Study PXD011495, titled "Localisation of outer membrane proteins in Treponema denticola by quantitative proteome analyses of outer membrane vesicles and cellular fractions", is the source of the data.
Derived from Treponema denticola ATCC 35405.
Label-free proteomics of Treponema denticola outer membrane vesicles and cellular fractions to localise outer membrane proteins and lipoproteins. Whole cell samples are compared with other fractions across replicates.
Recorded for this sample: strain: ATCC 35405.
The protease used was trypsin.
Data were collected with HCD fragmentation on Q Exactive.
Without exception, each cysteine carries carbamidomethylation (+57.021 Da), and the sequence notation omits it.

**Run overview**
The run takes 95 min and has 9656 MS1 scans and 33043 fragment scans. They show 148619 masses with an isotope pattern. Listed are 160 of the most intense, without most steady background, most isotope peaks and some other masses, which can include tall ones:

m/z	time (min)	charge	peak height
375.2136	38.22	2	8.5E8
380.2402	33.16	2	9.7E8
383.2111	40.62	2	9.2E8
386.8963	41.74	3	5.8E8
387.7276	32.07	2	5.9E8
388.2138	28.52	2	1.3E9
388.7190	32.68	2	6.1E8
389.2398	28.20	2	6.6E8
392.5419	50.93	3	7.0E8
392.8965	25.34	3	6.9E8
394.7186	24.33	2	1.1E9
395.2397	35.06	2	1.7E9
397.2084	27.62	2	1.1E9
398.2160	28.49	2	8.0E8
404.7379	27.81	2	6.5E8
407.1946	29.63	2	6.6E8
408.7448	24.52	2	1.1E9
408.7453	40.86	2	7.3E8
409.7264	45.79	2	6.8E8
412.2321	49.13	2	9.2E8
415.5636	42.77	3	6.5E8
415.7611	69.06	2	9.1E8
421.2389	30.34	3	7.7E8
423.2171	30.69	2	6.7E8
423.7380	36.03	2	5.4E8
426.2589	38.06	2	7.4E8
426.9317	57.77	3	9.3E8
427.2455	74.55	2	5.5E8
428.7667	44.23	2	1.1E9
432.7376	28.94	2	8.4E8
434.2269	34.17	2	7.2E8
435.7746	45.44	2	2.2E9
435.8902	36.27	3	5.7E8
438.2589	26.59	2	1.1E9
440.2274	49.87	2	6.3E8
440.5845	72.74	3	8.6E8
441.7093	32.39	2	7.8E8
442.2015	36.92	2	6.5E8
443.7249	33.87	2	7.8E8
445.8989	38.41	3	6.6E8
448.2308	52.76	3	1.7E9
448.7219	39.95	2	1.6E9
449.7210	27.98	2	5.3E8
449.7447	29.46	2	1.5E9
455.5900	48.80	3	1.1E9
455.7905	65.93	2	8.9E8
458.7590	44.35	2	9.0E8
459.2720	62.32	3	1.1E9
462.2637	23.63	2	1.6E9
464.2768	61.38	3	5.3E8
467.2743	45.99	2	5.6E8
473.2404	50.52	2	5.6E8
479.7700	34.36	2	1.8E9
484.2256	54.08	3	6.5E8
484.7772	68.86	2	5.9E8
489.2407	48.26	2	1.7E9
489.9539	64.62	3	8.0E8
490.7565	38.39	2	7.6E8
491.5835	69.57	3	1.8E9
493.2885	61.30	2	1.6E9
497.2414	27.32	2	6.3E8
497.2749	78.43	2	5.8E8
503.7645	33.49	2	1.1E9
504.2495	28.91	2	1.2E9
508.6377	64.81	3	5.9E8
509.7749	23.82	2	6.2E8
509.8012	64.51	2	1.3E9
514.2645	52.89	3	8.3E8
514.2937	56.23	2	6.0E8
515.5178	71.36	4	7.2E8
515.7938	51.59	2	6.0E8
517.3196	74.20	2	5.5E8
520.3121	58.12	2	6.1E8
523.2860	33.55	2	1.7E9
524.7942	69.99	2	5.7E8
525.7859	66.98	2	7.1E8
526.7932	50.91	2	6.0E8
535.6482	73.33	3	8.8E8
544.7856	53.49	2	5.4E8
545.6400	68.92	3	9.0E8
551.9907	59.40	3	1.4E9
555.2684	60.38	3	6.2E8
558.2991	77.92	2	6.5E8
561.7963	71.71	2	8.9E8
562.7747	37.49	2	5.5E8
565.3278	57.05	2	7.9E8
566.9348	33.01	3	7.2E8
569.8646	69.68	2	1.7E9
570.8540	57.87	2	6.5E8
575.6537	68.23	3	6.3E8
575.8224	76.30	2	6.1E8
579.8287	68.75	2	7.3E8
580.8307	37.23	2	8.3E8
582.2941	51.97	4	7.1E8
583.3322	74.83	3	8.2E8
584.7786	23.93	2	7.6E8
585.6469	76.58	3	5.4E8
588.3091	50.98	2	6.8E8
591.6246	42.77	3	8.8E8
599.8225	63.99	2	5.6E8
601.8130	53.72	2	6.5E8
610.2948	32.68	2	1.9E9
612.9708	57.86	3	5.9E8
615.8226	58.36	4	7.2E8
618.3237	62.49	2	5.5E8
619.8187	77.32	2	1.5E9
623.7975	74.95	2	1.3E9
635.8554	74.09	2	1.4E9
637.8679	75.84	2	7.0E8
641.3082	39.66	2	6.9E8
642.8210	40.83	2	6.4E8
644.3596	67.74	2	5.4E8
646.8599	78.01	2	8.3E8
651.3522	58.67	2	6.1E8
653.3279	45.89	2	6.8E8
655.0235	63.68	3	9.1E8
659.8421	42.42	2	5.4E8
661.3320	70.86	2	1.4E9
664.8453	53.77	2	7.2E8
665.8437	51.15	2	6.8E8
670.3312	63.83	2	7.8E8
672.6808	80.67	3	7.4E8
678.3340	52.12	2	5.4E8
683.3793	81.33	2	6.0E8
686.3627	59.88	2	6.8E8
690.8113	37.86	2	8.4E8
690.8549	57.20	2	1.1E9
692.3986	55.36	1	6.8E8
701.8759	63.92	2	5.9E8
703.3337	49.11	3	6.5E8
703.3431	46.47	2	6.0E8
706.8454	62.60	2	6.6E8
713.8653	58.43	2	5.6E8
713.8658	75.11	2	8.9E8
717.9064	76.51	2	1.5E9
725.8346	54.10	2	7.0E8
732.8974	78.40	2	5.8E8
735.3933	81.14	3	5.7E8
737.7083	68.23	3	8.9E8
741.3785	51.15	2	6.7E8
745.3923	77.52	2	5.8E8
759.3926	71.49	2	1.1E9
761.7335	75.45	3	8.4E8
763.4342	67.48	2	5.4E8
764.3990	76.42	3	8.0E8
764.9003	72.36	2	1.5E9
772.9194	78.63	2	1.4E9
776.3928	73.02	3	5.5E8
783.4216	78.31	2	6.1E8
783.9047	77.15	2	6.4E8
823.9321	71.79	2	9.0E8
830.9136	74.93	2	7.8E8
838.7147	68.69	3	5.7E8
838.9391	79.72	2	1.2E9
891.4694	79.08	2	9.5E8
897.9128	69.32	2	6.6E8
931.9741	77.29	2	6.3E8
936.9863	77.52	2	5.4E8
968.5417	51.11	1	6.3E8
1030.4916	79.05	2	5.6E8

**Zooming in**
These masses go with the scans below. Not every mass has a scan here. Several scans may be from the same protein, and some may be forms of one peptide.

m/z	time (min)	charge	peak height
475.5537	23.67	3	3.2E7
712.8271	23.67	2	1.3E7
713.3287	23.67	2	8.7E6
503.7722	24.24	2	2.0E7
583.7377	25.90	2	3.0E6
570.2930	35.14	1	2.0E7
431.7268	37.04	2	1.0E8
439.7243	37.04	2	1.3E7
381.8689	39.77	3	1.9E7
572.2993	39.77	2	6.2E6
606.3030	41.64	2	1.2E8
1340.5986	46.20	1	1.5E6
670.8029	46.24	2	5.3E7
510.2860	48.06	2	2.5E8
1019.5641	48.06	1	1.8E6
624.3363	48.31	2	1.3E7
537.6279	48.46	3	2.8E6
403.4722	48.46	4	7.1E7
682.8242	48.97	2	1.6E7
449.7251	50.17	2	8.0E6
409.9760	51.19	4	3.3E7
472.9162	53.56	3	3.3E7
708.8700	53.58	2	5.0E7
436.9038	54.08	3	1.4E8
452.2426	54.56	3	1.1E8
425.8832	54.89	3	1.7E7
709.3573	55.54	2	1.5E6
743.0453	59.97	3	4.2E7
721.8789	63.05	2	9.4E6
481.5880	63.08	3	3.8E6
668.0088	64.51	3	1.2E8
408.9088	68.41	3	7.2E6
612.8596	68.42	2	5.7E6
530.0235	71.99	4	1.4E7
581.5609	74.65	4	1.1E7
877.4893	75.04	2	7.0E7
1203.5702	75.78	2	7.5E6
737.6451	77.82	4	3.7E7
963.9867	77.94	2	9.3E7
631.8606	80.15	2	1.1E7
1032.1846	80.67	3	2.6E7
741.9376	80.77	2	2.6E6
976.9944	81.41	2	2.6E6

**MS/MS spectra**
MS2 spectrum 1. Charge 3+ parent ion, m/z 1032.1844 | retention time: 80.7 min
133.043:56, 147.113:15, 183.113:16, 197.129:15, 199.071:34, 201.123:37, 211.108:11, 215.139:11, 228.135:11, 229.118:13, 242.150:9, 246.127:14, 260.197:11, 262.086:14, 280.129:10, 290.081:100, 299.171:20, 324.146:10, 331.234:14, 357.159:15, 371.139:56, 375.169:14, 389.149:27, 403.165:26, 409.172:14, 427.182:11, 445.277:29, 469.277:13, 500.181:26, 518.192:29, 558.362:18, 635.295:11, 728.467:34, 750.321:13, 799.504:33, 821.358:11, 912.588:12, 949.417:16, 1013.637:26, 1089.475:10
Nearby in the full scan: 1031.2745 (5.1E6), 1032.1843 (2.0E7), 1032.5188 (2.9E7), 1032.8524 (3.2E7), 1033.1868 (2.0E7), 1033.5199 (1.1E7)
Match: EVCEIPVWHDDAQGTACITLAGLLNAIK
ID confidence: very likely, 90%
Annotation:
133.043  Imm-C(cam)
147.113  y1
197.129  int. PV
201.123  a2
211.108  b2-H2O
215.139  int. IT
228.135  int. LN
229.118  b2
242.150  int. LAG
260.197  y2
262.086  int. CE-CO
290.081  int. CE
299.171  int. LNA
324.146  int. WH
331.234  y3
357.159  int. CIT-H2O
371.139  b3-H2O
375.169  int. CIT
389.149  b3
403.165  int. CEI
445.277  y4
500.181  b4-H2O
518.192  b4
558.362  y5
635.295  int. PVWHD
728.467  y7
750.321  int. PVWHDD
799.504  y8
912.588  y9
1013.637  y10

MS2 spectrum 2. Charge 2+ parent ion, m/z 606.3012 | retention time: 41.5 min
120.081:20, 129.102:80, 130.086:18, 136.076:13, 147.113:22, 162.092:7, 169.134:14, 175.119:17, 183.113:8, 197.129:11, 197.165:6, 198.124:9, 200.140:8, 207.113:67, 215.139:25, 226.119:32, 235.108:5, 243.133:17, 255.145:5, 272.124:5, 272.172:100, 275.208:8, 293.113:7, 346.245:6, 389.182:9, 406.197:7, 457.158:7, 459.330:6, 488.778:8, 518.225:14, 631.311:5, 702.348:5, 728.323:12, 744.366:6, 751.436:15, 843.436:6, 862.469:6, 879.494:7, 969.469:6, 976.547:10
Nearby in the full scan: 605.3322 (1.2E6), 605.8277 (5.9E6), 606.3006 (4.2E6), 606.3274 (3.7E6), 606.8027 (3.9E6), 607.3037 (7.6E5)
Match: no peptide assigned
Part of the spectrum fits: SFPQYELAKK, 2+, precursor 605.83. Ions: y1 147.113, b2 235.108, y2 275.208, y3 346.245, y4 459.330, y6 751.436, y7 879.494, y8 976.547

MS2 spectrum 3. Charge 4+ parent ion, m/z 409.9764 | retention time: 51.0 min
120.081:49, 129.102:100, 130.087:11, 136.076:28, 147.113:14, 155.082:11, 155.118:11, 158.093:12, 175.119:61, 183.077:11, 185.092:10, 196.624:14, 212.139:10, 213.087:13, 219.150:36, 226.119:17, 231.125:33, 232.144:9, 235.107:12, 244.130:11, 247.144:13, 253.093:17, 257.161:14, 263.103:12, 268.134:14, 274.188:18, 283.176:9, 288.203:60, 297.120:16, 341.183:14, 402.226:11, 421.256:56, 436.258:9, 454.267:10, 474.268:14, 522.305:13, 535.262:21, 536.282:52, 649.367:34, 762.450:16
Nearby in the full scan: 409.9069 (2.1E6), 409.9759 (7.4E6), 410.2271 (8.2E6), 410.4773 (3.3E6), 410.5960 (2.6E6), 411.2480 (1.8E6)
Match: [Delta:H(2)C(2)]-AGKHDPDKIIDFVR
ID confidence: very likely, 85%
Also possible: none of these (long shot, 15%)
Annotation:
120.081  Imm-F
155.082  b2
158.093  y1-NH3
175.119  y1
185.092  int. DP-CO
213.087  int. DP
219.150  int. FV-CO
235.107  int. DF-CO
244.130  int. DK
247.144  int. FV
253.093  int. HD
257.161  y2-NH3
263.103  int. DF
268.134  b5++
274.188  y2
283.176  b3
341.183  int. PDK
402.226  b4-H2O
421.256  y3
454.267  int. PDKI
535.262  b5
536.282  y4
649.367  y5
762.450  y6

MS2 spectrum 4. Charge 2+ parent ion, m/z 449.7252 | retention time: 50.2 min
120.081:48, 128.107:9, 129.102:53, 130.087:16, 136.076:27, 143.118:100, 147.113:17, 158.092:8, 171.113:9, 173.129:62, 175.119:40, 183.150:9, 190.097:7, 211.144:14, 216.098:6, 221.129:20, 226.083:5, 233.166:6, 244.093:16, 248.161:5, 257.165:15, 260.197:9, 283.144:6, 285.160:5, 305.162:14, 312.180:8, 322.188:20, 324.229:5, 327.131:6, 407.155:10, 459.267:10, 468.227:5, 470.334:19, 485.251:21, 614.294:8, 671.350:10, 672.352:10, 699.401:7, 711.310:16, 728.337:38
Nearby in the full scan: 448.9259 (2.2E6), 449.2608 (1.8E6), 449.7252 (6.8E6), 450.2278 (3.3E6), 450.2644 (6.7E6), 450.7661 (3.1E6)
Match: GINEYFR
ID confidence: near certain, 99%
Annotation:
120.081  Imm-F
136.076  Imm-Y
143.118  a2
158.092  y1-NH3
171.113  b2
175.119  y1
216.098  int. NE-CO
226.083  int. NE-H2O
244.093  int. NE
285.160  b3
305.162  y2-NH3
322.188  y2
407.155  int. NEY
468.227  y3-NH3
485.251  y3
614.294  y4
711.310  y5-NH3
728.337  y5

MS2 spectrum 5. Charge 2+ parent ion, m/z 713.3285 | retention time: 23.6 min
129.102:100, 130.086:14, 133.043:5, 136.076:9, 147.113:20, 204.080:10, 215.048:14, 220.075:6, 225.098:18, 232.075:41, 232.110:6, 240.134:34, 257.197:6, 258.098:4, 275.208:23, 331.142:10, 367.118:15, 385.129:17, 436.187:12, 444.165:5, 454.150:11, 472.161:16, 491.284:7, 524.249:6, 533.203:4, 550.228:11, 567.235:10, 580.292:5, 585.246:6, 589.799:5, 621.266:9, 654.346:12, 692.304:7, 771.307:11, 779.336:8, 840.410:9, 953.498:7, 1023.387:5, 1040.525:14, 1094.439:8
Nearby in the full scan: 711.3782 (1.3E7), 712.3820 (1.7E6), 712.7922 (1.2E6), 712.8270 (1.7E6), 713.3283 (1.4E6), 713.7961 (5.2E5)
Match: CSHSIADYSEKK as its M+1 isotope
ID confidence: near certain, 99%
Annotation:
129.102  y1-H2O
130.086  y1-NH3
133.043  a1
136.076  Imm-Y
147.113  y1
220.075  a2
225.098  int. SH
257.197  y2-H2O
275.208  y2
367.118  b3-H2O
385.129  b3
444.165  a4
454.150  b4-H2O
472.161  b4
491.284  y4
567.235  b5-H2O
580.292  y10-H2O++
585.246  b5
654.346  y5
771.307  b7
840.410  y7
953.498  y8
1040.525  y9

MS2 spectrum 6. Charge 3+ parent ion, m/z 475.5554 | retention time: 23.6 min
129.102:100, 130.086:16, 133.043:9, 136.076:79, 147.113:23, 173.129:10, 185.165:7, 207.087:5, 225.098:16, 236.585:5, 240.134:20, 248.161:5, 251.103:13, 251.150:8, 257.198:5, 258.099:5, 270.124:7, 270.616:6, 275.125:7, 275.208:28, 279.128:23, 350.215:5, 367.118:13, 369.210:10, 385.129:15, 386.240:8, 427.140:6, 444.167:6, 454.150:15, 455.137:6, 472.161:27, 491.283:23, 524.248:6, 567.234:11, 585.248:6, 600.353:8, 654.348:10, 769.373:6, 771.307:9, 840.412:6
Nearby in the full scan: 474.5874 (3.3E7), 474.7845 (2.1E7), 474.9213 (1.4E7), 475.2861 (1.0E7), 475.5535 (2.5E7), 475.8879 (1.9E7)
Match: CSHSIADYSEKK
ID confidence: near certain, 99%
Annotation:
129.102  y1-H2O
130.086  y1-NH3
133.043  a1
136.076  Imm-Y
147.113  y1
207.087  int. SH-H2O
225.098  int. SH
236.585  b4++
251.103  int. YS
257.198  y2-H2O
275.208  y2
367.118  b3-H2O
385.129  b3
386.240  y3-H2O
444.167  a4
454.150  b4-H2O
472.161  b4
491.283  y4
567.234  b5-H2O
585.248  b5
654.348  y5
769.373  y6
771.307  b7
840.412  y7

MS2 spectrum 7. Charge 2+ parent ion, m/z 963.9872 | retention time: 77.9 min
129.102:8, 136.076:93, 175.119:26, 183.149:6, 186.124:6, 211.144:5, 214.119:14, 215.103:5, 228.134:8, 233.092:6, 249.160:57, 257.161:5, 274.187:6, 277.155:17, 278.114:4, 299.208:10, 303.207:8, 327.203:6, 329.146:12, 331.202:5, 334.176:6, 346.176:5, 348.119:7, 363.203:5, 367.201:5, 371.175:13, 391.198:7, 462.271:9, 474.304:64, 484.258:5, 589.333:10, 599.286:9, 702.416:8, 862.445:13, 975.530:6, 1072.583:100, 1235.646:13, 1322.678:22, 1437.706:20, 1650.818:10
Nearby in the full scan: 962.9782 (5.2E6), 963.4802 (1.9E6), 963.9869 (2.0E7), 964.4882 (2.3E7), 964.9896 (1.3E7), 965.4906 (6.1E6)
Match: YLGGVDSYPLCIDSIVR
ID confidence: near certain, 99%
Annotation:
136.076  Imm-Y
175.119  y1
183.149  int. PL-CO
211.144  int. PL
214.119  int. GGV
215.103  int. VD
228.134  int. LGG
249.160  a2
257.161  y2-NH3
274.187  y2
277.155  b2
327.203  int. LGGV
329.146  int. GGVD
334.176  b3
363.203  a4
371.175  int. PLC
391.198  b4
474.304  y4
484.258  int. PLCI
589.333  y5
599.286  int. PLCID
702.416  y6
862.445  y7
975.530  y8
1072.583  y9
1235.646  y10
1322.678  y11
1437.706  y12
1650.818  y15

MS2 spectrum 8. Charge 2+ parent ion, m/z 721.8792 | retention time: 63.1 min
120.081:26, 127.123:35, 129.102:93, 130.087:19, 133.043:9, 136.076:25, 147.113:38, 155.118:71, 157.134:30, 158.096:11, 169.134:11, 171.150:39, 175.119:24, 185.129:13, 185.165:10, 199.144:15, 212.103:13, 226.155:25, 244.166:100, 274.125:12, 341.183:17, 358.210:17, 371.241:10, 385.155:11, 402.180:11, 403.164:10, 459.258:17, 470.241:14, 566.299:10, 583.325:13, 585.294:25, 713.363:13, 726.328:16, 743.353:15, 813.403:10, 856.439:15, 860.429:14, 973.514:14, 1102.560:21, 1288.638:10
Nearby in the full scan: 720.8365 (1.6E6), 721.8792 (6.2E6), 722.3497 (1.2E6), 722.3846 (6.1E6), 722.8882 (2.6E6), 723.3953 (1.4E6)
Match: [Delta:H(2)C(2)]-KWELCLQTNPK
ID confidence: very likely, 90%
Annotation:
127.123  a1
129.102  y1-H2O
130.087  y1-NH3
133.043  Imm-C(cam)
147.113  y1
155.118  b1
212.103  int. NP
226.155  y2-H2O
244.166  y2
274.125  int. LC
341.183  y3-NH3
358.210  y3
385.155  int. ELC-H2O
402.180  int. CLQ
403.164  int. ELC
459.258  y4
470.241  b3
566.299  b4-NH3
583.325  b4
713.363  precursor-NH3++
726.328  b5-NH3
743.353  b5
856.439  b6
860.429  y7
973.514  y8
1102.560  y9
1288.638  y10

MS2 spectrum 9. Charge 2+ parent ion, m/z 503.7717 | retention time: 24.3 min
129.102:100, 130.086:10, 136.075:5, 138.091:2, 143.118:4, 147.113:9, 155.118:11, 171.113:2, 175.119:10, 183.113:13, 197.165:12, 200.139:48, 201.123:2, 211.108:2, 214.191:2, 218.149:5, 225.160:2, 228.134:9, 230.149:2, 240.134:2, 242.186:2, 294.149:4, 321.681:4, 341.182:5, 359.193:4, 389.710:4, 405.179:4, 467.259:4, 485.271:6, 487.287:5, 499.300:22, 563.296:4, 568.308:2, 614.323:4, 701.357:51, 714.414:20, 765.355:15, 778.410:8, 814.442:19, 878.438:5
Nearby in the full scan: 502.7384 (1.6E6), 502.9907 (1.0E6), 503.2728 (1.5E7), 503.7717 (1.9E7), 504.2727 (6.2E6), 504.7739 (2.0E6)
Match: KISDGM[Oxidation]AIR
ID confidence: very likely, 90%
Annotation:
175.119  y1
214.191  a2
225.160  b2-NH3
242.186  b2
499.300  y5-CH4SO
563.296  y5
614.323  y6-CH4SO
701.357  y7-CH4SO
765.355  y7
814.442  y8-CH4SO
878.438  y8

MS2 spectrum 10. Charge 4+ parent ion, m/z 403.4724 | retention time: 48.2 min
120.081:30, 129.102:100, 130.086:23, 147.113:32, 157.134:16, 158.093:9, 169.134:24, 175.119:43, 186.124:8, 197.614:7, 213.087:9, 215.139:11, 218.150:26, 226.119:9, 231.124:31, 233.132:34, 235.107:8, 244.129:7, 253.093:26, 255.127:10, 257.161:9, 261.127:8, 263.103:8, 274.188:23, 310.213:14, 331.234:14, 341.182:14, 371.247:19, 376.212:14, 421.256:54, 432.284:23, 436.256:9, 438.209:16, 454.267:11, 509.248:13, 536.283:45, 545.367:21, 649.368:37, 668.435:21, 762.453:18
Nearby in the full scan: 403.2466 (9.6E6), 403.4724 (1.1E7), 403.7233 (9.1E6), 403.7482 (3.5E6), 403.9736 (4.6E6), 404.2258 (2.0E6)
Relative to scan 3, this peptide measures about 26.02 Da lighter. Recurring here: that scan's y1, y2, y3, y4, y5 and y6. Moved by the same mass, divided by the ion's charge: that scan's b3 to 257.161, b5 to 509.248, b5++ to 255.127.
Match: AGKHDPDKIIDFVR
ID confidence: near certain, 99%
Annotation:
120.081  b3-H2O++
158.093  y1-NH3
175.119  y1
197.614  b4++
255.127  b5++
257.161  b3
274.188  y2
341.182  int. PDK
376.212  b4-H2O
421.256  y3
438.209  int. GKHD
454.267  int. PDKI
509.248  b5
536.283  y4
649.368  y5
762.453  y6

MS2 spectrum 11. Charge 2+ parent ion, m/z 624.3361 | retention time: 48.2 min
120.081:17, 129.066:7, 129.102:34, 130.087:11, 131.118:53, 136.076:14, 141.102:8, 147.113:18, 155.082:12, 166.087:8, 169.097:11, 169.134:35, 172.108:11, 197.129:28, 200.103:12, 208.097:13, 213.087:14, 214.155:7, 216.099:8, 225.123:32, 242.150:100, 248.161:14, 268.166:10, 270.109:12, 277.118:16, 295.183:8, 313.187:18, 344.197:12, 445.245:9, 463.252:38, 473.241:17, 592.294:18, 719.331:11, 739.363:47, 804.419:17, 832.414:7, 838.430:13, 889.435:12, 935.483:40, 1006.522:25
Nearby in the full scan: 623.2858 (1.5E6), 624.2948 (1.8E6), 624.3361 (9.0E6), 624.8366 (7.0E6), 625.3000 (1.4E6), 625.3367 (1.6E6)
Match: IQAPVFESQTK
ID confidence: near certain, 99%
Annotation:
120.081  Imm-F
129.102  y1-H2O
130.087  y1-NH3
141.102  int. AP-CO
147.113  y1
169.097  int. AP
169.134  int. PV-CO
172.108  int. QA-CO
197.129  int. PV
200.103  int. QA
214.155  a2
216.099  int. SQ
225.123  b2-NH3
242.150  b2
248.161  y2
268.166  int. APV
277.118  int. FE
313.187  b3
344.197  int. PVF
445.245  y4-H2O
463.252  y4
473.241  int. PVFE
592.294  y5
739.363  y6
838.430  y7
935.483  y8
1006.522  y9

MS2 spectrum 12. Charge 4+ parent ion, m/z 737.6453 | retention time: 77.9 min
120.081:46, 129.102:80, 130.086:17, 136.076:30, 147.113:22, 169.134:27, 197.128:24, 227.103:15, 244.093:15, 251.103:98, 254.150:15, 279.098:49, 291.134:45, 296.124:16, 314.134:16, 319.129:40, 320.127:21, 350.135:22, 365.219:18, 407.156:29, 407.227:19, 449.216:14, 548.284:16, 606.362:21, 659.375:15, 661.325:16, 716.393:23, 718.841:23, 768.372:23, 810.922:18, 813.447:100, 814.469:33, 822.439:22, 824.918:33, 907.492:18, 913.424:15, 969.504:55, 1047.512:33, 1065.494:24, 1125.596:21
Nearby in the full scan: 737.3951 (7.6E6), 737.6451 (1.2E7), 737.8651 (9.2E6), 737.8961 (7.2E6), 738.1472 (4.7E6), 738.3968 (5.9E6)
Match: KIETFDEAMKGADVLIALSTPGPNTVTK as its M+1 isotope
ID confidence: very likely, 90%
Annotation:
120.081  Imm-F
129.102  y1-H2O
130.086  y1-NH3
147.113  y1
244.093  int. GAD
407.227  y8++
659.375  y6
661.325  b12++
716.393  y7
718.841  b13++
768.372  b14++
813.447  y8
824.918  b15++
1065.494  b9

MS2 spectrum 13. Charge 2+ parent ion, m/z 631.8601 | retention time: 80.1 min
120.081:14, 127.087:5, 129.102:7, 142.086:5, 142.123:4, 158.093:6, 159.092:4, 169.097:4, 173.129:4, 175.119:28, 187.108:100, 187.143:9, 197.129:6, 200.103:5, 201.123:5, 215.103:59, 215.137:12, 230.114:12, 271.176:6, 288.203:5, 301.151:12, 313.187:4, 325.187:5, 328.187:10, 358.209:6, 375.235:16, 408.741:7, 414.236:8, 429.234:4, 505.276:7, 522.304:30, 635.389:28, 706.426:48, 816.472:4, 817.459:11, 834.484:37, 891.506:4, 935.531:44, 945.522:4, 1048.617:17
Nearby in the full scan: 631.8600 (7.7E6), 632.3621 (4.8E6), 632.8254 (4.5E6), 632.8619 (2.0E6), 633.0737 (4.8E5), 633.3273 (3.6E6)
Match: DVLTQAIFSLR
ID confidence: near certain, 99%
Annotation:
120.081  Imm-F
158.093  y1-NH3
173.129  int. SL-CO
175.119  y1
187.108  a2
200.103  int. QA
201.123  int. SL
215.103  b2
230.114  int. TQ
271.176  y2-NH3
288.203  y2
301.151  int. TQA
313.187  int. QAI
328.187  b3
358.209  y3-NH3
375.235  y3
408.741  y7-H2O++
414.236  int. LTQA
429.234  b4
505.276  y4-NH3
522.304  y4
635.389  y5
706.426  y6
816.472  y7-H2O
817.459  y7-NH3
834.484  y7
935.531  y8
1048.617  y9

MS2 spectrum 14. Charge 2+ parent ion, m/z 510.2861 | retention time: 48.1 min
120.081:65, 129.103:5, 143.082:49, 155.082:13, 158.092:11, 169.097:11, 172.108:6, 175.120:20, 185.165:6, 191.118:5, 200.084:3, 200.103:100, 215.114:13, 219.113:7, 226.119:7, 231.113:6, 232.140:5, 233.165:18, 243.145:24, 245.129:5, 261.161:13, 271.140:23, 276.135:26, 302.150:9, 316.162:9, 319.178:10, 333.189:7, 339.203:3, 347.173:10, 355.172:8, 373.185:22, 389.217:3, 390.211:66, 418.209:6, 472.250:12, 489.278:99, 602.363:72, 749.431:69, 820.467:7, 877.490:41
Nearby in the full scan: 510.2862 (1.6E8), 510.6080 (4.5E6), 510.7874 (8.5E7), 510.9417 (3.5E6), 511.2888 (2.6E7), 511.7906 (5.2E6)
Match: AAGAFIVGTGR
ID confidence: near certain, 99%
Annotation:
120.081  Imm-F
143.082  b2
158.092  y1-NH3
172.108  a3
175.120  y1
191.118  int. AF-CO
200.103  b3
215.114  y2-NH3
219.113  int. AF
232.140  y2
233.165  int. FI-CO
243.145  a4
261.161  int. FI
271.140  b4
276.135  int. GAF
316.162  y3-NH3
333.189  y3
347.173  int. AGAF
373.185  y4-NH3
389.217  int. GAFI
390.211  y4
418.209  b5
472.250  y5-NH3
489.278  y5
602.363  y6
749.431  y7
820.467  y8
877.490  y9

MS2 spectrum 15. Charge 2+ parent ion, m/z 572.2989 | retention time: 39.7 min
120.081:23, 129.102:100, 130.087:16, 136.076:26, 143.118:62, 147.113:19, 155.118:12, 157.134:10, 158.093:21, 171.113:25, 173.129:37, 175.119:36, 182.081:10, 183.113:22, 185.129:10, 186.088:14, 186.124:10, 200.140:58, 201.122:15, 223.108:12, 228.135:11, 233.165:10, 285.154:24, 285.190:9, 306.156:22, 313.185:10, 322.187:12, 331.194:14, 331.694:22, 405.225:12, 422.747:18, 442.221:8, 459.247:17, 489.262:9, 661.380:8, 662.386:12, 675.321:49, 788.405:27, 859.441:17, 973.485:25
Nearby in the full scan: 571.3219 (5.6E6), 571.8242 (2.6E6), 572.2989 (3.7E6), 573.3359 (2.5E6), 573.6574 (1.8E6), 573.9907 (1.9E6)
Match: AVNALSEHFR
ID confidence: near certain, 99%
Annotation:
120.081  Imm-F
143.118  a2
158.093  y1-NH3
171.113  b2
175.119  y1
285.154  b3
322.187  y2
442.221  y3-NH3
459.247  y3
675.321  y5
788.405  y6
859.441  y7
973.485  y8

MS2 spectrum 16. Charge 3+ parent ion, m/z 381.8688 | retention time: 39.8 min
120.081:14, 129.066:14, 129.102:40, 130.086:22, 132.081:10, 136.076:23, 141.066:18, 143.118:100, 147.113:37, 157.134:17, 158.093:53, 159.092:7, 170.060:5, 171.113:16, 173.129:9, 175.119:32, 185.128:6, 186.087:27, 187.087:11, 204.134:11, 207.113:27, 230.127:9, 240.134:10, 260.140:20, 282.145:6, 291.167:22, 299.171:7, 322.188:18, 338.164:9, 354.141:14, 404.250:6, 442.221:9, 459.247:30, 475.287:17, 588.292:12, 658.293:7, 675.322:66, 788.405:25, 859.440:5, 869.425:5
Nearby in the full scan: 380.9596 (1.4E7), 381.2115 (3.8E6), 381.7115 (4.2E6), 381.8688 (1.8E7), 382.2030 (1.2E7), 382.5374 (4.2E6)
Same neutral mass as scan 15, in a different charge state and at about the same time. The peaks in common include scan 15's b2, y1, y2, y3, y5, y6 and y7.
Match: AVNALSEHFR
ID confidence: near certain, 99%
Annotation:
120.081  Imm-F
143.118  a2
157.134  int. AL-CO
158.093  y1-NH3
171.113  b2
175.119  y1
185.128  int. AL
186.087  int. NA
230.127  y3++
299.171  int. NAL
322.188  y2
338.164  y5++
354.141  int. SEH
442.221  y3-NH3
459.247  y3
588.292  y4
658.293  y5-NH3
675.322  y5
788.405  y6
859.440  y7

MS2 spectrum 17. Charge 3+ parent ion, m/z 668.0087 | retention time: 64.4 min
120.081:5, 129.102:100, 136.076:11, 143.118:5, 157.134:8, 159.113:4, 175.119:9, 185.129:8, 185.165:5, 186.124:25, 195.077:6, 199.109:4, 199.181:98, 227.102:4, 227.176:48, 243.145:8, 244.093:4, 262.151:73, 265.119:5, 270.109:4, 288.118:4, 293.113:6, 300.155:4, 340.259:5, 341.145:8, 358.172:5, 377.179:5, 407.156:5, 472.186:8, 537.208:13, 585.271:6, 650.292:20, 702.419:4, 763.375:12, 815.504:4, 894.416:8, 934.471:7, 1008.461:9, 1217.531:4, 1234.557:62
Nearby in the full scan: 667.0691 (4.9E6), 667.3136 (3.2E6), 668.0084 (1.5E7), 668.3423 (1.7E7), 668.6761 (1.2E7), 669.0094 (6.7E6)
Match: LILADGGKPENMIICDSR
ID confidence: near certain, 99%
Annotation:
157.134  int. LA-CO
175.119  y1
185.129  int. LA
186.124  int. GK
199.109  int. PE-CO
199.181  a2
227.102  int. PE
227.176  b2
243.145  int. GGK
244.093  int. EN
262.151  y2
300.155  int. LAD
340.259  b3
341.145  int. PEN
358.172  int. DGGK
377.179  y3
472.186  int. PENM
537.208  y4
585.271  int. PENMI
650.292  y5
763.375  y6
894.416  y7
1008.461  y8
1217.531  y10-NH3
1234.557  y10

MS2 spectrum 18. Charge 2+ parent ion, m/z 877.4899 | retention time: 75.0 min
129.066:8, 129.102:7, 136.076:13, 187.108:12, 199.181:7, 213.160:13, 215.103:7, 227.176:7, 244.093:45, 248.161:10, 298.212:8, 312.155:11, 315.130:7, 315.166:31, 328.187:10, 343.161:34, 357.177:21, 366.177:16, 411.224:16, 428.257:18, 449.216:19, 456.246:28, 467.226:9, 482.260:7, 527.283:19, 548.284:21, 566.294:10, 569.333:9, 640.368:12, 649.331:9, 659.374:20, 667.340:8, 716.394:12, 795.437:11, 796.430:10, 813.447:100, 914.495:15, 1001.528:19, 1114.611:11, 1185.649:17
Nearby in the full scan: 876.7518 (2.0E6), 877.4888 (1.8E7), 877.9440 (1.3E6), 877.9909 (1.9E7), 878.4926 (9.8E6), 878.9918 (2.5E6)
Match: GADVLIALSTPGPNTVTK
ID confidence: near certain, 99%
Annotation:
129.066  b2
129.102  y1-H2O
187.108  int. DV-CO
199.181  int. LI-CO
213.160  int. VL
215.103  int. DV
227.176  int. LI
244.093  b3
248.161  y2
298.212  int. LIA
315.166  a4
328.187  int. DVL
343.161  b4
366.177  int. PGPN
456.246  b5
467.226  int. PGPNT
566.294  int. PGPNTV
569.333  b6
640.368  b7
659.374  y6
716.394  y7
795.437  y8-H2O
813.447  y8
914.495  y9
1001.528  y10
1114.611  y11
1185.649  y12

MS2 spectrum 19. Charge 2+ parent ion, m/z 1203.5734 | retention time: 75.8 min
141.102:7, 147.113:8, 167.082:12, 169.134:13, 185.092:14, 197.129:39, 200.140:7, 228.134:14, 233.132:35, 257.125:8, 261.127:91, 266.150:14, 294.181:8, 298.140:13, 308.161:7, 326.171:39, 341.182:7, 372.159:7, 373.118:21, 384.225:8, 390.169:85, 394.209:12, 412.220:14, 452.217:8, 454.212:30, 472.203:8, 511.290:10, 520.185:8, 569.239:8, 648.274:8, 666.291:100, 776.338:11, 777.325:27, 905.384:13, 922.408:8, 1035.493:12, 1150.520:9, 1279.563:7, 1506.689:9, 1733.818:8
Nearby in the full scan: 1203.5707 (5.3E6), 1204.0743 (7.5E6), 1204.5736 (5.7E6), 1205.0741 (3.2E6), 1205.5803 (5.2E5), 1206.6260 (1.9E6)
Match: M[Oxidation]LEPSVGAVNLEDIQQPDCFK
ID confidence: near certain, 99%
Annotation:
147.113  y1
167.082  int. PS-H2O
185.092  int. PS
197.129  b2-CH4SO
200.140  int. NL-CO
228.134  int. NL
233.132  a2
257.125  int. QQ
261.127  b2
294.181  y2
326.171  b3-CH4SO
341.182  int. PSVG
372.159  b3-H2O
373.118  int. PDC
390.169  b3
412.220  int. PSVGA
454.212  y3
472.203  int. NLED
511.290  int. PSVGAV
520.185  int. PDCF
569.239  y4
666.291  y5
776.338  y6-H2O
777.325  y6-NH3
905.384  y7-NH3
922.408  y7
1035.493  y8
1150.520  y9
1279.563  y10
1506.689  y12
1733.818  y15

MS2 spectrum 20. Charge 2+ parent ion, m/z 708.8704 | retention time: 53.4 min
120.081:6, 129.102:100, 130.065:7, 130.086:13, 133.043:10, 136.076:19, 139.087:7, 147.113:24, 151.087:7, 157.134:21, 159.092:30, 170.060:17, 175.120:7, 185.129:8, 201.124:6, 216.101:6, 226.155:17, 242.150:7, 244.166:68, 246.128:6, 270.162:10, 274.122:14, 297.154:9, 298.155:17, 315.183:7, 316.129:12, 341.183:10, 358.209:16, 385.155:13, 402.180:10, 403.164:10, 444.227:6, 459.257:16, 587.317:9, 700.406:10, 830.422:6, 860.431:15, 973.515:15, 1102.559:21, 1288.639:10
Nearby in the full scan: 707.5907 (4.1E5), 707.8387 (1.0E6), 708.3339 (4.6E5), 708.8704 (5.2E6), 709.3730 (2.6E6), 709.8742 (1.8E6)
Against scan 8, the neutral mass is about 26.02 Da lighter. Recurring here: scan 8's y1, y2, y3, y4, y7, y8, y9 and y10. Shifted by that mass: that scan's b3 to 444.227, b6 to 830.422.
Match: KWELCLQTNPK
ID confidence: near certain, 99%
Annotation:
129.102  y1-H2O
130.086  y1-NH3
133.043  Imm-C(cam)
147.113  y1
159.092  Imm-W
216.101  int. TN
226.155  y2-H2O
242.150  int. LQ
244.166  y2
246.128  int. LC-CO
274.122  int. LC
298.155  b2-NH3
315.183  b2
316.129  int. WE
341.183  y3-NH3
358.209  y3
385.155  int. ELC-H2O
402.180  int. CLQ
403.164  int. ELC
444.227  b3
459.257  y4
587.317  y5
700.406  y6
830.422  b6
860.431  y7
973.515  y8
1102.559  y9
1288.639  y10

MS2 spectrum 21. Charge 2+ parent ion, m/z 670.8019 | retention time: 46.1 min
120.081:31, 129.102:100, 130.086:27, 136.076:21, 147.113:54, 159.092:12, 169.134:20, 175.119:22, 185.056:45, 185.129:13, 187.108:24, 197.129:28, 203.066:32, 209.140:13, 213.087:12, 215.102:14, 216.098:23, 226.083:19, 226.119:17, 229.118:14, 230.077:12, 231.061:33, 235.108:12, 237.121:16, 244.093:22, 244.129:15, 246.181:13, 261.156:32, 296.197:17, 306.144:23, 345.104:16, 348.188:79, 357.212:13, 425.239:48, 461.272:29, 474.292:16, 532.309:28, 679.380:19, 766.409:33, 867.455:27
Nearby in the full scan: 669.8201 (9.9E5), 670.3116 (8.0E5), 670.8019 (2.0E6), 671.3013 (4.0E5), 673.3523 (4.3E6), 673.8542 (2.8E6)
Match: DDNETSFALSNK
ID confidence: near certain, 99%
Annotation:
120.081  Imm-F
129.102  y1-H2O
130.086  y1-NH3
147.113  y1
185.129  int. AL
203.066  a2
216.098  int. NE-CO
226.083  int. NE-H2O
230.077  int. DN
231.061  b2
235.108  int. SF
244.093  int. NE
244.129  y2-NH3
261.156  y2
306.144  int. SFA
345.104  b3
348.188  y3
461.272  y4
532.309  y5
679.380  y6
766.409  y7
867.455  y8

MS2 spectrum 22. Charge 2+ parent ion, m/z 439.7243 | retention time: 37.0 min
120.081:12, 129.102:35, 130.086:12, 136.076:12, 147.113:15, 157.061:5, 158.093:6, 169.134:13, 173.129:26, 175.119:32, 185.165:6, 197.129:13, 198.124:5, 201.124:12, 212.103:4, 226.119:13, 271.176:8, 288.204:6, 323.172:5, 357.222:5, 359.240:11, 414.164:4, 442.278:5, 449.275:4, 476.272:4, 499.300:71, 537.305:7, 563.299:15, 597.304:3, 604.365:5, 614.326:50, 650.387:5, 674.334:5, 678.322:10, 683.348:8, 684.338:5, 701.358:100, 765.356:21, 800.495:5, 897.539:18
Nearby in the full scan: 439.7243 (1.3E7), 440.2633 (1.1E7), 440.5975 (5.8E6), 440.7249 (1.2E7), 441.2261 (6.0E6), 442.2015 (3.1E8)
Against scan 9, the neutral mass is about 128.09 Da lighter. Recurring here: scan 9's y1, y5 and y7.
Match: ISDGM[Oxidation]AIR
ID confidence: near certain, 99%
Annotation:
158.093  y1-NH3
173.129  a2
175.119  y1
201.124  b2
271.176  y2-NH3
288.204  y2
359.240  y3
442.278  y4-CH4SO
499.300  y5-CH4SO
563.299  y5
614.326  y6-CH4SO
678.322  y6
701.358  y7-CH4SO
765.356  y7

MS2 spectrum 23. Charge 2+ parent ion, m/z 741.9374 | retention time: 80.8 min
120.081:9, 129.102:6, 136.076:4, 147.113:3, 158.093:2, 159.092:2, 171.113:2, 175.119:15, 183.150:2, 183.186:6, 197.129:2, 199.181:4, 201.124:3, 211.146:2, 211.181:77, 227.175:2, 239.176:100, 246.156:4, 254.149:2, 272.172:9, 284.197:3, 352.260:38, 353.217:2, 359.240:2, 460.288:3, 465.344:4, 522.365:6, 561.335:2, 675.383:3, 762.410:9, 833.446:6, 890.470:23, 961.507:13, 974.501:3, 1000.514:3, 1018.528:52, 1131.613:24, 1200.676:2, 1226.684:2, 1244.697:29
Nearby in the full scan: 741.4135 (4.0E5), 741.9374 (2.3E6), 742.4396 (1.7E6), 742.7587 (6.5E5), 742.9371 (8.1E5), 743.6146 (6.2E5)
Match: [Delta:H(2)C(2)]-IVLLGAGASNTTIAR
ID confidence: very likely, 85%
Also possible: none of these (long shot, 15%)
Annotation:
158.093  y1-NH3
171.113  int. LG
175.119  y1
199.181  int. LL-CO
211.181  a2
227.175  int. LL
239.176  b2
246.156  y2
284.197  int. LLG
352.260  b3
359.240  y3
460.288  y4
465.344  b4
522.365  b5
561.335  y5
675.383  y6
762.410  y7
833.446  y8
890.470  y9
961.507  y10
1000.514  y11-H2O
1018.528  y11
1131.613  y12
1226.684  y13-H2O
1244.697  y13

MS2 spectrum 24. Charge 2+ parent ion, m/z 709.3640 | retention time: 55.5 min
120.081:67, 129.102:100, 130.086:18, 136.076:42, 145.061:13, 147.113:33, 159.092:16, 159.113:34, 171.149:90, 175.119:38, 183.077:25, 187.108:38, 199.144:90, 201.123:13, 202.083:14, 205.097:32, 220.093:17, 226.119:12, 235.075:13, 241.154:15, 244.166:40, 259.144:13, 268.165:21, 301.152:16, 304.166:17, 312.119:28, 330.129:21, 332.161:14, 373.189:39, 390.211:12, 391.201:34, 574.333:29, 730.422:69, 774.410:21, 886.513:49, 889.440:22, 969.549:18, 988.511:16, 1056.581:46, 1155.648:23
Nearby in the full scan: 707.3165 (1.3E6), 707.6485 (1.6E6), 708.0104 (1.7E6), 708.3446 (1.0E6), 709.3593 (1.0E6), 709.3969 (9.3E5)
Match: KWELCLQTN[Deamidated]PK
ID confidence: long shot, 15%
Also possible: KWELCLQ[Deamidated]TNPK (long shot, 10%); none of these (likely, 75%)
The doubt is over which residue is modified.
Annotation for the first candidate:
129.102  y1-H2O
130.086  y1-NH3
147.113  y1
159.092  Imm-W
244.166  y2

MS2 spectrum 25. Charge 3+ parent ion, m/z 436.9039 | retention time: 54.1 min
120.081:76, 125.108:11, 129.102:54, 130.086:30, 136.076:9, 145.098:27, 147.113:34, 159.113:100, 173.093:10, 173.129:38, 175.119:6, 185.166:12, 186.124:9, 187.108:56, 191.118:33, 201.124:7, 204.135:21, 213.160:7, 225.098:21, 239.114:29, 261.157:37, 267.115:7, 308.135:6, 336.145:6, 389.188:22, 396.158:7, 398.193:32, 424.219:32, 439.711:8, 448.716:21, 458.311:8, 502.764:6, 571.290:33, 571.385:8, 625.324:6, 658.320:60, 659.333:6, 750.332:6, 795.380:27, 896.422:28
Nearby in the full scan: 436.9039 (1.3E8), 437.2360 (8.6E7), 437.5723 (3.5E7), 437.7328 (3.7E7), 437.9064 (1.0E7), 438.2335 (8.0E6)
Match: LSVLTHSFYGGK
ID confidence: near certain, 99%
Annotation:
120.081  Imm-F
129.102  y1-H2O
130.086  y1-NH3
136.076  Imm-Y
147.113  y1
173.129  a2
185.166  int. VL-CO
186.124  y2-H2O
187.108  y2-NH3
201.124  b2
204.135  y2
213.160  int. VL
225.098  int. HS
239.114  int. TH
261.157  y3
389.188  y7-H2O++
398.193  y7++
424.219  y4
439.711  y8-H2O++
448.716  y8++
571.290  y5
658.320  y6
795.380  y7
896.422  y8

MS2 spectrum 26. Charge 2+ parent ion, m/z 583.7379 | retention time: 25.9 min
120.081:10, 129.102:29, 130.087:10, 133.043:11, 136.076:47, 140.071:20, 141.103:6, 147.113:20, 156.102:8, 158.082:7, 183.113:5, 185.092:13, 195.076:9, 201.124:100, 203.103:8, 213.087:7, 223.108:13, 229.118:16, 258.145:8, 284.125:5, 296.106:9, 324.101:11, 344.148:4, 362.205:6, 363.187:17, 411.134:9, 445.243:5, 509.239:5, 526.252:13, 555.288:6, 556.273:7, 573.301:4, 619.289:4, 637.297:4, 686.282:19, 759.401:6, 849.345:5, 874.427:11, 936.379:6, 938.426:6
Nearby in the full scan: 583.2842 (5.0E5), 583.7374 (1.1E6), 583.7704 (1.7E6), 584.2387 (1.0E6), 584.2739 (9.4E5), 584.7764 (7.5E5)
Match: ETSYCYSEK
ID confidence: near certain, 99%
Annotation:
129.102  y1-H2O
130.087  y1-NH3
133.043  Imm-C(cam)
136.076  Imm-Y
147.113  y1
203.103  a2
213.087  b2-H2O
258.145  y2-H2O
363.187  y3
411.134  int. SYC
526.252  y4
686.282  y5
849.345  y6
936.379  y7

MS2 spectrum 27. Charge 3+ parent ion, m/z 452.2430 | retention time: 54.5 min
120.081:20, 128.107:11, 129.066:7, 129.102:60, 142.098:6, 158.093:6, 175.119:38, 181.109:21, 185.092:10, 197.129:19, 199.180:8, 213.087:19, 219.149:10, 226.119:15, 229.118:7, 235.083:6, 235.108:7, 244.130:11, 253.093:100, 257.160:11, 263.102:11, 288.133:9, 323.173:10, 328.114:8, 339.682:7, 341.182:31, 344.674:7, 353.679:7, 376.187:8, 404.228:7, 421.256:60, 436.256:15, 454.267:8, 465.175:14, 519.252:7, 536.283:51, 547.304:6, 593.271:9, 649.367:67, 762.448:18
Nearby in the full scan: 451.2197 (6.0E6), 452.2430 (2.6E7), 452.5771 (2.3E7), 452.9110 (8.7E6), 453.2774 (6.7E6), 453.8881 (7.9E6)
Against scan 10, the neutral mass is about 256.15 Da lighter. Recurring here: scan 10's y1, y3, y4, y5 and y6. Moved by the same mass: scan 10's b5 to 253.093 (b2 here).
Match: HDPDKIIDFVR
ID confidence: near certain, 99%
Annotation:
120.081  Imm-F
158.093  y1-NH3
175.119  y1
185.092  int. DP-CO
213.087  int. DP
229.118  int. ID
235.083  b2-H2O
235.108  int. DF-CO
244.130  int. DK
253.093  b2
257.160  y2-NH3
263.102  int. DF
288.133  b5-H2O++
328.114  int. DPD
341.182  int. PDK
344.674  b6-H2O++
353.679  b6++
376.187  int. IDF
404.228  y3-NH3
421.256  y3
454.267  int. PDKI
465.175  b4
519.252  y4-NH3
536.283  y4
593.271  b5
649.367  y5
762.448  y6

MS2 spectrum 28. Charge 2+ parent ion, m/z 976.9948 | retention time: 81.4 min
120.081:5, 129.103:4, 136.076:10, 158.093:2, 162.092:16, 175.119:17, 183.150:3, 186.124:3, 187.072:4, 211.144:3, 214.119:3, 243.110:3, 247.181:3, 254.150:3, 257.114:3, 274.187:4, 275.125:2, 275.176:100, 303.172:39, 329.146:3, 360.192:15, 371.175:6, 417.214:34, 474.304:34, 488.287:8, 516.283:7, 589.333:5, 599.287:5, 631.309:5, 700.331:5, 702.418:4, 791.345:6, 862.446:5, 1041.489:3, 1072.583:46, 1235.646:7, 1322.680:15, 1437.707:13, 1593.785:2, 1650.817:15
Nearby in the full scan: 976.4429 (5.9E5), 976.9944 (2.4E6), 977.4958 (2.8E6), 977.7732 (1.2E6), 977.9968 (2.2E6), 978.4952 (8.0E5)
Against scan 7, the neutral mass is about 26.02 Da heavier. Shared peaks include scan 7's y5, y6, y7, y9, y10, y11, y12 and y15. Moved by the same mass: scan 7's b2 to 303.172, b3 to 360.192, b4 to 417.214.
Match: [Delta:H(2)C(2)]-YLGGVDSYPLCIDSIVR
ID confidence: very likely, 85%
Also possible: none of these (long shot, 15%)
Annotation:
136.076  Imm-Y
158.093  y1-NH3
162.092  a1
175.119  y1
183.150  int. PL-CO
211.144  int. PL
214.119  int. GGV
274.187  y2
275.176  a2
303.172  b2
329.146  int. GGVD
360.192  b3
371.175  int. PLC
417.214  b4
474.304  y4
488.287  a5
516.283  b5
589.333  y5
599.287  int. PLCID
631.309  b6
700.331  b7-H2O
702.418  y6
862.446  y7
1072.583  y9
1235.646  y10
1322.680  y11
1437.707  y12
1593.785  y14
1650.817  y15

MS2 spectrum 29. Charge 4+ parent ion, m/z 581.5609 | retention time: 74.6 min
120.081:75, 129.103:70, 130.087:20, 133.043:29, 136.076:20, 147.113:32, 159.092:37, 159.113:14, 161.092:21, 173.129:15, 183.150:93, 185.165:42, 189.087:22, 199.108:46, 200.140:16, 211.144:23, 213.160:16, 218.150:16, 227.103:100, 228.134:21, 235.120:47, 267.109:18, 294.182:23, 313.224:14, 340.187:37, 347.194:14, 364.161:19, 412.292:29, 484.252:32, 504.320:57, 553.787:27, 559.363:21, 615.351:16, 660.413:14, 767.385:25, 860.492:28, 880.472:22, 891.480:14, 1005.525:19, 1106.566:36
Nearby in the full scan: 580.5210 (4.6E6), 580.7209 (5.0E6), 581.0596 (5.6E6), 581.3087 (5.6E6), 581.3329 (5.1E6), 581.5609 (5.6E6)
Match: KAIVFTCANPIPEIWPHEAK as its M+2 isotope
ID confidence: near certain, 99%
Annotation:
120.081  Imm-F
129.103  y1-H2O
130.087  y1-NH3
133.043  Imm-C(cam)
147.113  y1
159.092  Imm-W
200.140  b2
218.150  y2
313.224  b3
340.187  int. IPE
347.194  y3
364.161  int. PHE
412.292  b4
484.252  y4
553.787  y9++
559.363  b5
660.413  b6
767.385  y6
880.472  y7
891.480  b8
1005.525  b9
1106.566  y9

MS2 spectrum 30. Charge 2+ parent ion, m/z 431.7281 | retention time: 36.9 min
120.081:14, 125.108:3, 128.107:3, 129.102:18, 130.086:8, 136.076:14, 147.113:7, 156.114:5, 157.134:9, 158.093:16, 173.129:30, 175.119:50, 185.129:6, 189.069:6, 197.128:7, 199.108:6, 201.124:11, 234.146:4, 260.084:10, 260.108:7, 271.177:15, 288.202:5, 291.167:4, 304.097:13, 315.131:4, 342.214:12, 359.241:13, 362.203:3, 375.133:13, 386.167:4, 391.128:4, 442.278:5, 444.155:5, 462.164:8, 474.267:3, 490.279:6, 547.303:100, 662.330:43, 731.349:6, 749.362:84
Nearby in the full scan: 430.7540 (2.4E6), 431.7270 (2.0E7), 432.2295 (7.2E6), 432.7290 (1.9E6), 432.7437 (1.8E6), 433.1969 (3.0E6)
Compared with scan 22, this peptide measures about 15.99 Da lighter. Recurring here: scan 22's b2, y1, y2 and y3. Moved by the same mass: scan 22's y5 to 547.303, y6 to 662.330, y7 to 749.362.
Match: ISDGMAIR
ID confidence: near certain, 99%
Annotation:
157.134  int. AI-CO
158.093  y1-NH3
173.129  a2
175.119  y1
185.129  int. AI
189.069  int. GM
201.124  b2
260.108  int. GMA
271.177  y2-NH3
288.202  y2
304.097  int. DGM
342.214  y3-NH3
359.241  y3
375.133  int. DGMA
391.128  int. SDGM
490.279  y4
547.303  y5
662.330  y6
731.349  y7-H2O
749.362  y7

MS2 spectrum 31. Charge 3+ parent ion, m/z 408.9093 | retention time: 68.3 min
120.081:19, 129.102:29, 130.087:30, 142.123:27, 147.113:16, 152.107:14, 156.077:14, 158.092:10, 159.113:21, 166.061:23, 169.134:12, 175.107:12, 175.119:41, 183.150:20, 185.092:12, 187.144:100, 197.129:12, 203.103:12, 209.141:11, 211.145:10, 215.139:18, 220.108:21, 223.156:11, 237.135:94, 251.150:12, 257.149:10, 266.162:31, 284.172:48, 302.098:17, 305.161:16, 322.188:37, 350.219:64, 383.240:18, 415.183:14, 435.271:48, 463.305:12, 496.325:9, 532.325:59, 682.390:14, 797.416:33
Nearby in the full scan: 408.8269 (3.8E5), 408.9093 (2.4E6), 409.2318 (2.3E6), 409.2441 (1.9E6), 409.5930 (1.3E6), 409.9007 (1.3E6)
Match: VHILETPLFR
ID confidence: near certain, 99%
Annotation:
120.081  Imm-F
158.092  y1-NH3
175.119  y1
209.141  a2
237.135  b2
305.161  y2-NH3
322.188  y2
350.219  b3
435.271  y3
463.305  b4
532.325  y4

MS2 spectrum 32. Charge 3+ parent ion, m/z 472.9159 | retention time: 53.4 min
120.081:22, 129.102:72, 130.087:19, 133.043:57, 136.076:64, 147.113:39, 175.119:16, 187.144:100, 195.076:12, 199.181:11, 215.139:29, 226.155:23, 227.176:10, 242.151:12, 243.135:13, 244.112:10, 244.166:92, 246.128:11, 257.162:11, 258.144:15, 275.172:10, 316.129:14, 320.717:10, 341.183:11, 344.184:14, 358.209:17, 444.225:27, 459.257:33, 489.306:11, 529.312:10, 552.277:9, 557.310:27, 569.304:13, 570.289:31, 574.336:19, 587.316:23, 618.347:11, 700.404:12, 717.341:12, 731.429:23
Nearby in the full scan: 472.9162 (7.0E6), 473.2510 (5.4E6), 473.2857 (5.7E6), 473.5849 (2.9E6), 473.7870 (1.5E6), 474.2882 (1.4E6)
The same neutral mass as scan 20, in a different charge state and at about the same time. The peaks in common include that scan's b3, y1, y2, y3, y4, y5 and y6.
Match: KWELCLQTNPK
ID confidence: near certain, 99%
Annotation:
129.102  y1-H2O
130.087  y1-NH3
133.043  Imm-C(cam)
147.113  y1
226.155  y2-H2O
244.166  y2
341.183  y3-NH3
358.209  y3
444.225  b3
459.257  y4
529.312  a4
557.310  b4
569.304  y5-H2O
570.289  y5-NH3
587.316  y5
700.404  y6
717.341  b5

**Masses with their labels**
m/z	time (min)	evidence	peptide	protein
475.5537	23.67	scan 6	CSHSIADYSEKK	Malate dehydrogenase (Q73JN6)
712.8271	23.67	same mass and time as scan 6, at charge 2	CSHSIADYSEKK	Malate dehydrogenase (Q73JN6)
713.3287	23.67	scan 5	CSHSIADYSEKK as its M+1 isotope	Malate dehydrogenase (Q73JN6)
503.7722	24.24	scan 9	KISDGM[Oxidation]AIR	Malate dehydrogenase (Q73JN6)
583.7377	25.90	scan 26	ETSYCYSEK	DNA topoisomerase (ATP-hydrolyzing) (Q73KH3)
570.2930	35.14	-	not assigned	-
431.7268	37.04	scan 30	ISDGMAIR	Malate dehydrogenase (Q73JN6)
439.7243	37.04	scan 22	ISDGM[Oxidation]AIR	Malate dehydrogenase (Q73JN6)
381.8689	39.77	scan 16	AVNALSEHFR	DNA topoisomerase (ATP-hydrolyzing) (Q73KH3)
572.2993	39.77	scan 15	AVNALSEHFR	DNA topoisomerase (ATP-hydrolyzing) (Q73KH3)
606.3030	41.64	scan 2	not assigned	-
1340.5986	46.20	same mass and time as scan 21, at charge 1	DDNETSFALSNK	Malate dehydrogenase (Q73JN6)
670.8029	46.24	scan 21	DDNETSFALSNK	Malate dehydrogenase (Q73JN6)
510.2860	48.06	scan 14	AAGAFIVGTGR	Malate dehydrogenase (Q73JN6)
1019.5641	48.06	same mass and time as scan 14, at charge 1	AAGAFIVGTGR	Malate dehydrogenase (Q73JN6)
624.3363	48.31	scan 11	IQAPVFESQTK	DNA topoisomerase (ATP-hydrolyzing) (Q73KH3)
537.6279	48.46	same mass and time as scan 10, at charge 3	AGKHDPDKIIDFVR	Malate dehydrogenase (Q73JN6)
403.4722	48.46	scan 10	AGKHDPDKIIDFVR	Malate dehydrogenase (Q73JN6)
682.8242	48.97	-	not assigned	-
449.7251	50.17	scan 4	GINEYFR	DNA topoisomerase (ATP-hydrolyzing) (Q73KH3)
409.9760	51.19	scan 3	[Delta:H(2)C(2)]-AGKHDPDKIIDFVR	Malate dehydrogenase (Q73JN6)
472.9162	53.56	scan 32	KWELCLQTNPK	Malate dehydrogenase (Q73JN6)
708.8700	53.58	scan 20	KWELCLQTNPK	Malate dehydrogenase (Q73JN6)
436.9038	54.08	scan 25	LSVLTHSFYGGK	Malate dehydrogenase (Q73JN6)
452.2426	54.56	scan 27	HDPDKIIDFVR	Malate dehydrogenase (Q73JN6)
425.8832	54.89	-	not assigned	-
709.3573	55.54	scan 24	KWELCLQTN[Deamidated]PK (only a guess)	Malate dehydrogenase (Q73JN6), if the peptide is right
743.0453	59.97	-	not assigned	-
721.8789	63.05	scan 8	[Delta:H(2)C(2)]-KWELCLQTNPK	Malate dehydrogenase (Q73JN6)
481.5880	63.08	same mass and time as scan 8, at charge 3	[Delta:H(2)C(2)]-KWELCLQTNPK	Malate dehydrogenase (Q73JN6)
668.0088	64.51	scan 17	LILADGGKPENMIICDSR	Malate dehydrogenase (Q73JN6)
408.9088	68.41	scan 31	VHILETPLFR	DNA topoisomerase (ATP-hydrolyzing) (Q73KH3)
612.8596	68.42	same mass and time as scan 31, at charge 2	VHILETPLFR	DNA topoisomerase (ATP-hydrolyzing) (Q73KH3)
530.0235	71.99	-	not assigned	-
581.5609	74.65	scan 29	KAIVFTCANPIPEIWPHEAK as its M+2 isotope	Malate dehydrogenase (Q73JN6)
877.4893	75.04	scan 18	GADVLIALSTPGPNTVTK	Malate dehydrogenase (Q73JN6)
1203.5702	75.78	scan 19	M[Oxidation]LEPSVGAVNLEDIQQPDCFK	Malate dehydrogenase (Q73JN6)
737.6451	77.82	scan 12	KIETFDEAMKGADVLIALSTPGPNTVTK as its M+1 isotope	Malate dehydrogenase (Q73JN6)
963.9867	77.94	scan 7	YLGGVDSYPLCIDSIVR	Malate dehydrogenase (Q73JN6)
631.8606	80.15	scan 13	DVLTQAIFSLR	DNA topoisomerase (ATP-hydrolyzing) (Q73KH3)
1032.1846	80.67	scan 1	EVCEIPVWHDDAQGTACITLAGLLNAIK	Malate dehydrogenase (Q73JN6)
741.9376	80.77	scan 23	[Delta:H(2)C(2)]-IVLLGAGASNTTIAR	Malate dehydrogenase (Q73JN6)
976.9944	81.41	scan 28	[Delta:H(2)C(2)]-YLGGVDSYPLCIDSIVR	Malate dehydrogenase (Q73JN6)

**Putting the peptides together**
- Scans 1, 3, 5, 6, 7, 8, 9, 10, 12, 14, 17, 18, 19, 20, 21, 22, 23, 25, 27, 28, 29, 30 and 32: 17 peptides of Malate dehydrogenase (TDE_2446, Q73JN6). These scans cover residues 28-39, 71-82, 119-135, 146-180, 187-214, 225-257, 276-314, 323-353 and 380-400 of its 491 residues. Scan 24 may belong here too.
- Scans 4, 11, 13, 15, 16, 26 and 31: 6 peptides of DNA topoisomerase (ATP-hydrolyzing) (TDE_2245, Q73KH3). These scans cover residues 120-129, 278-284, 304-314, 418-428, 503-512 and 518-526 of its 605 residues.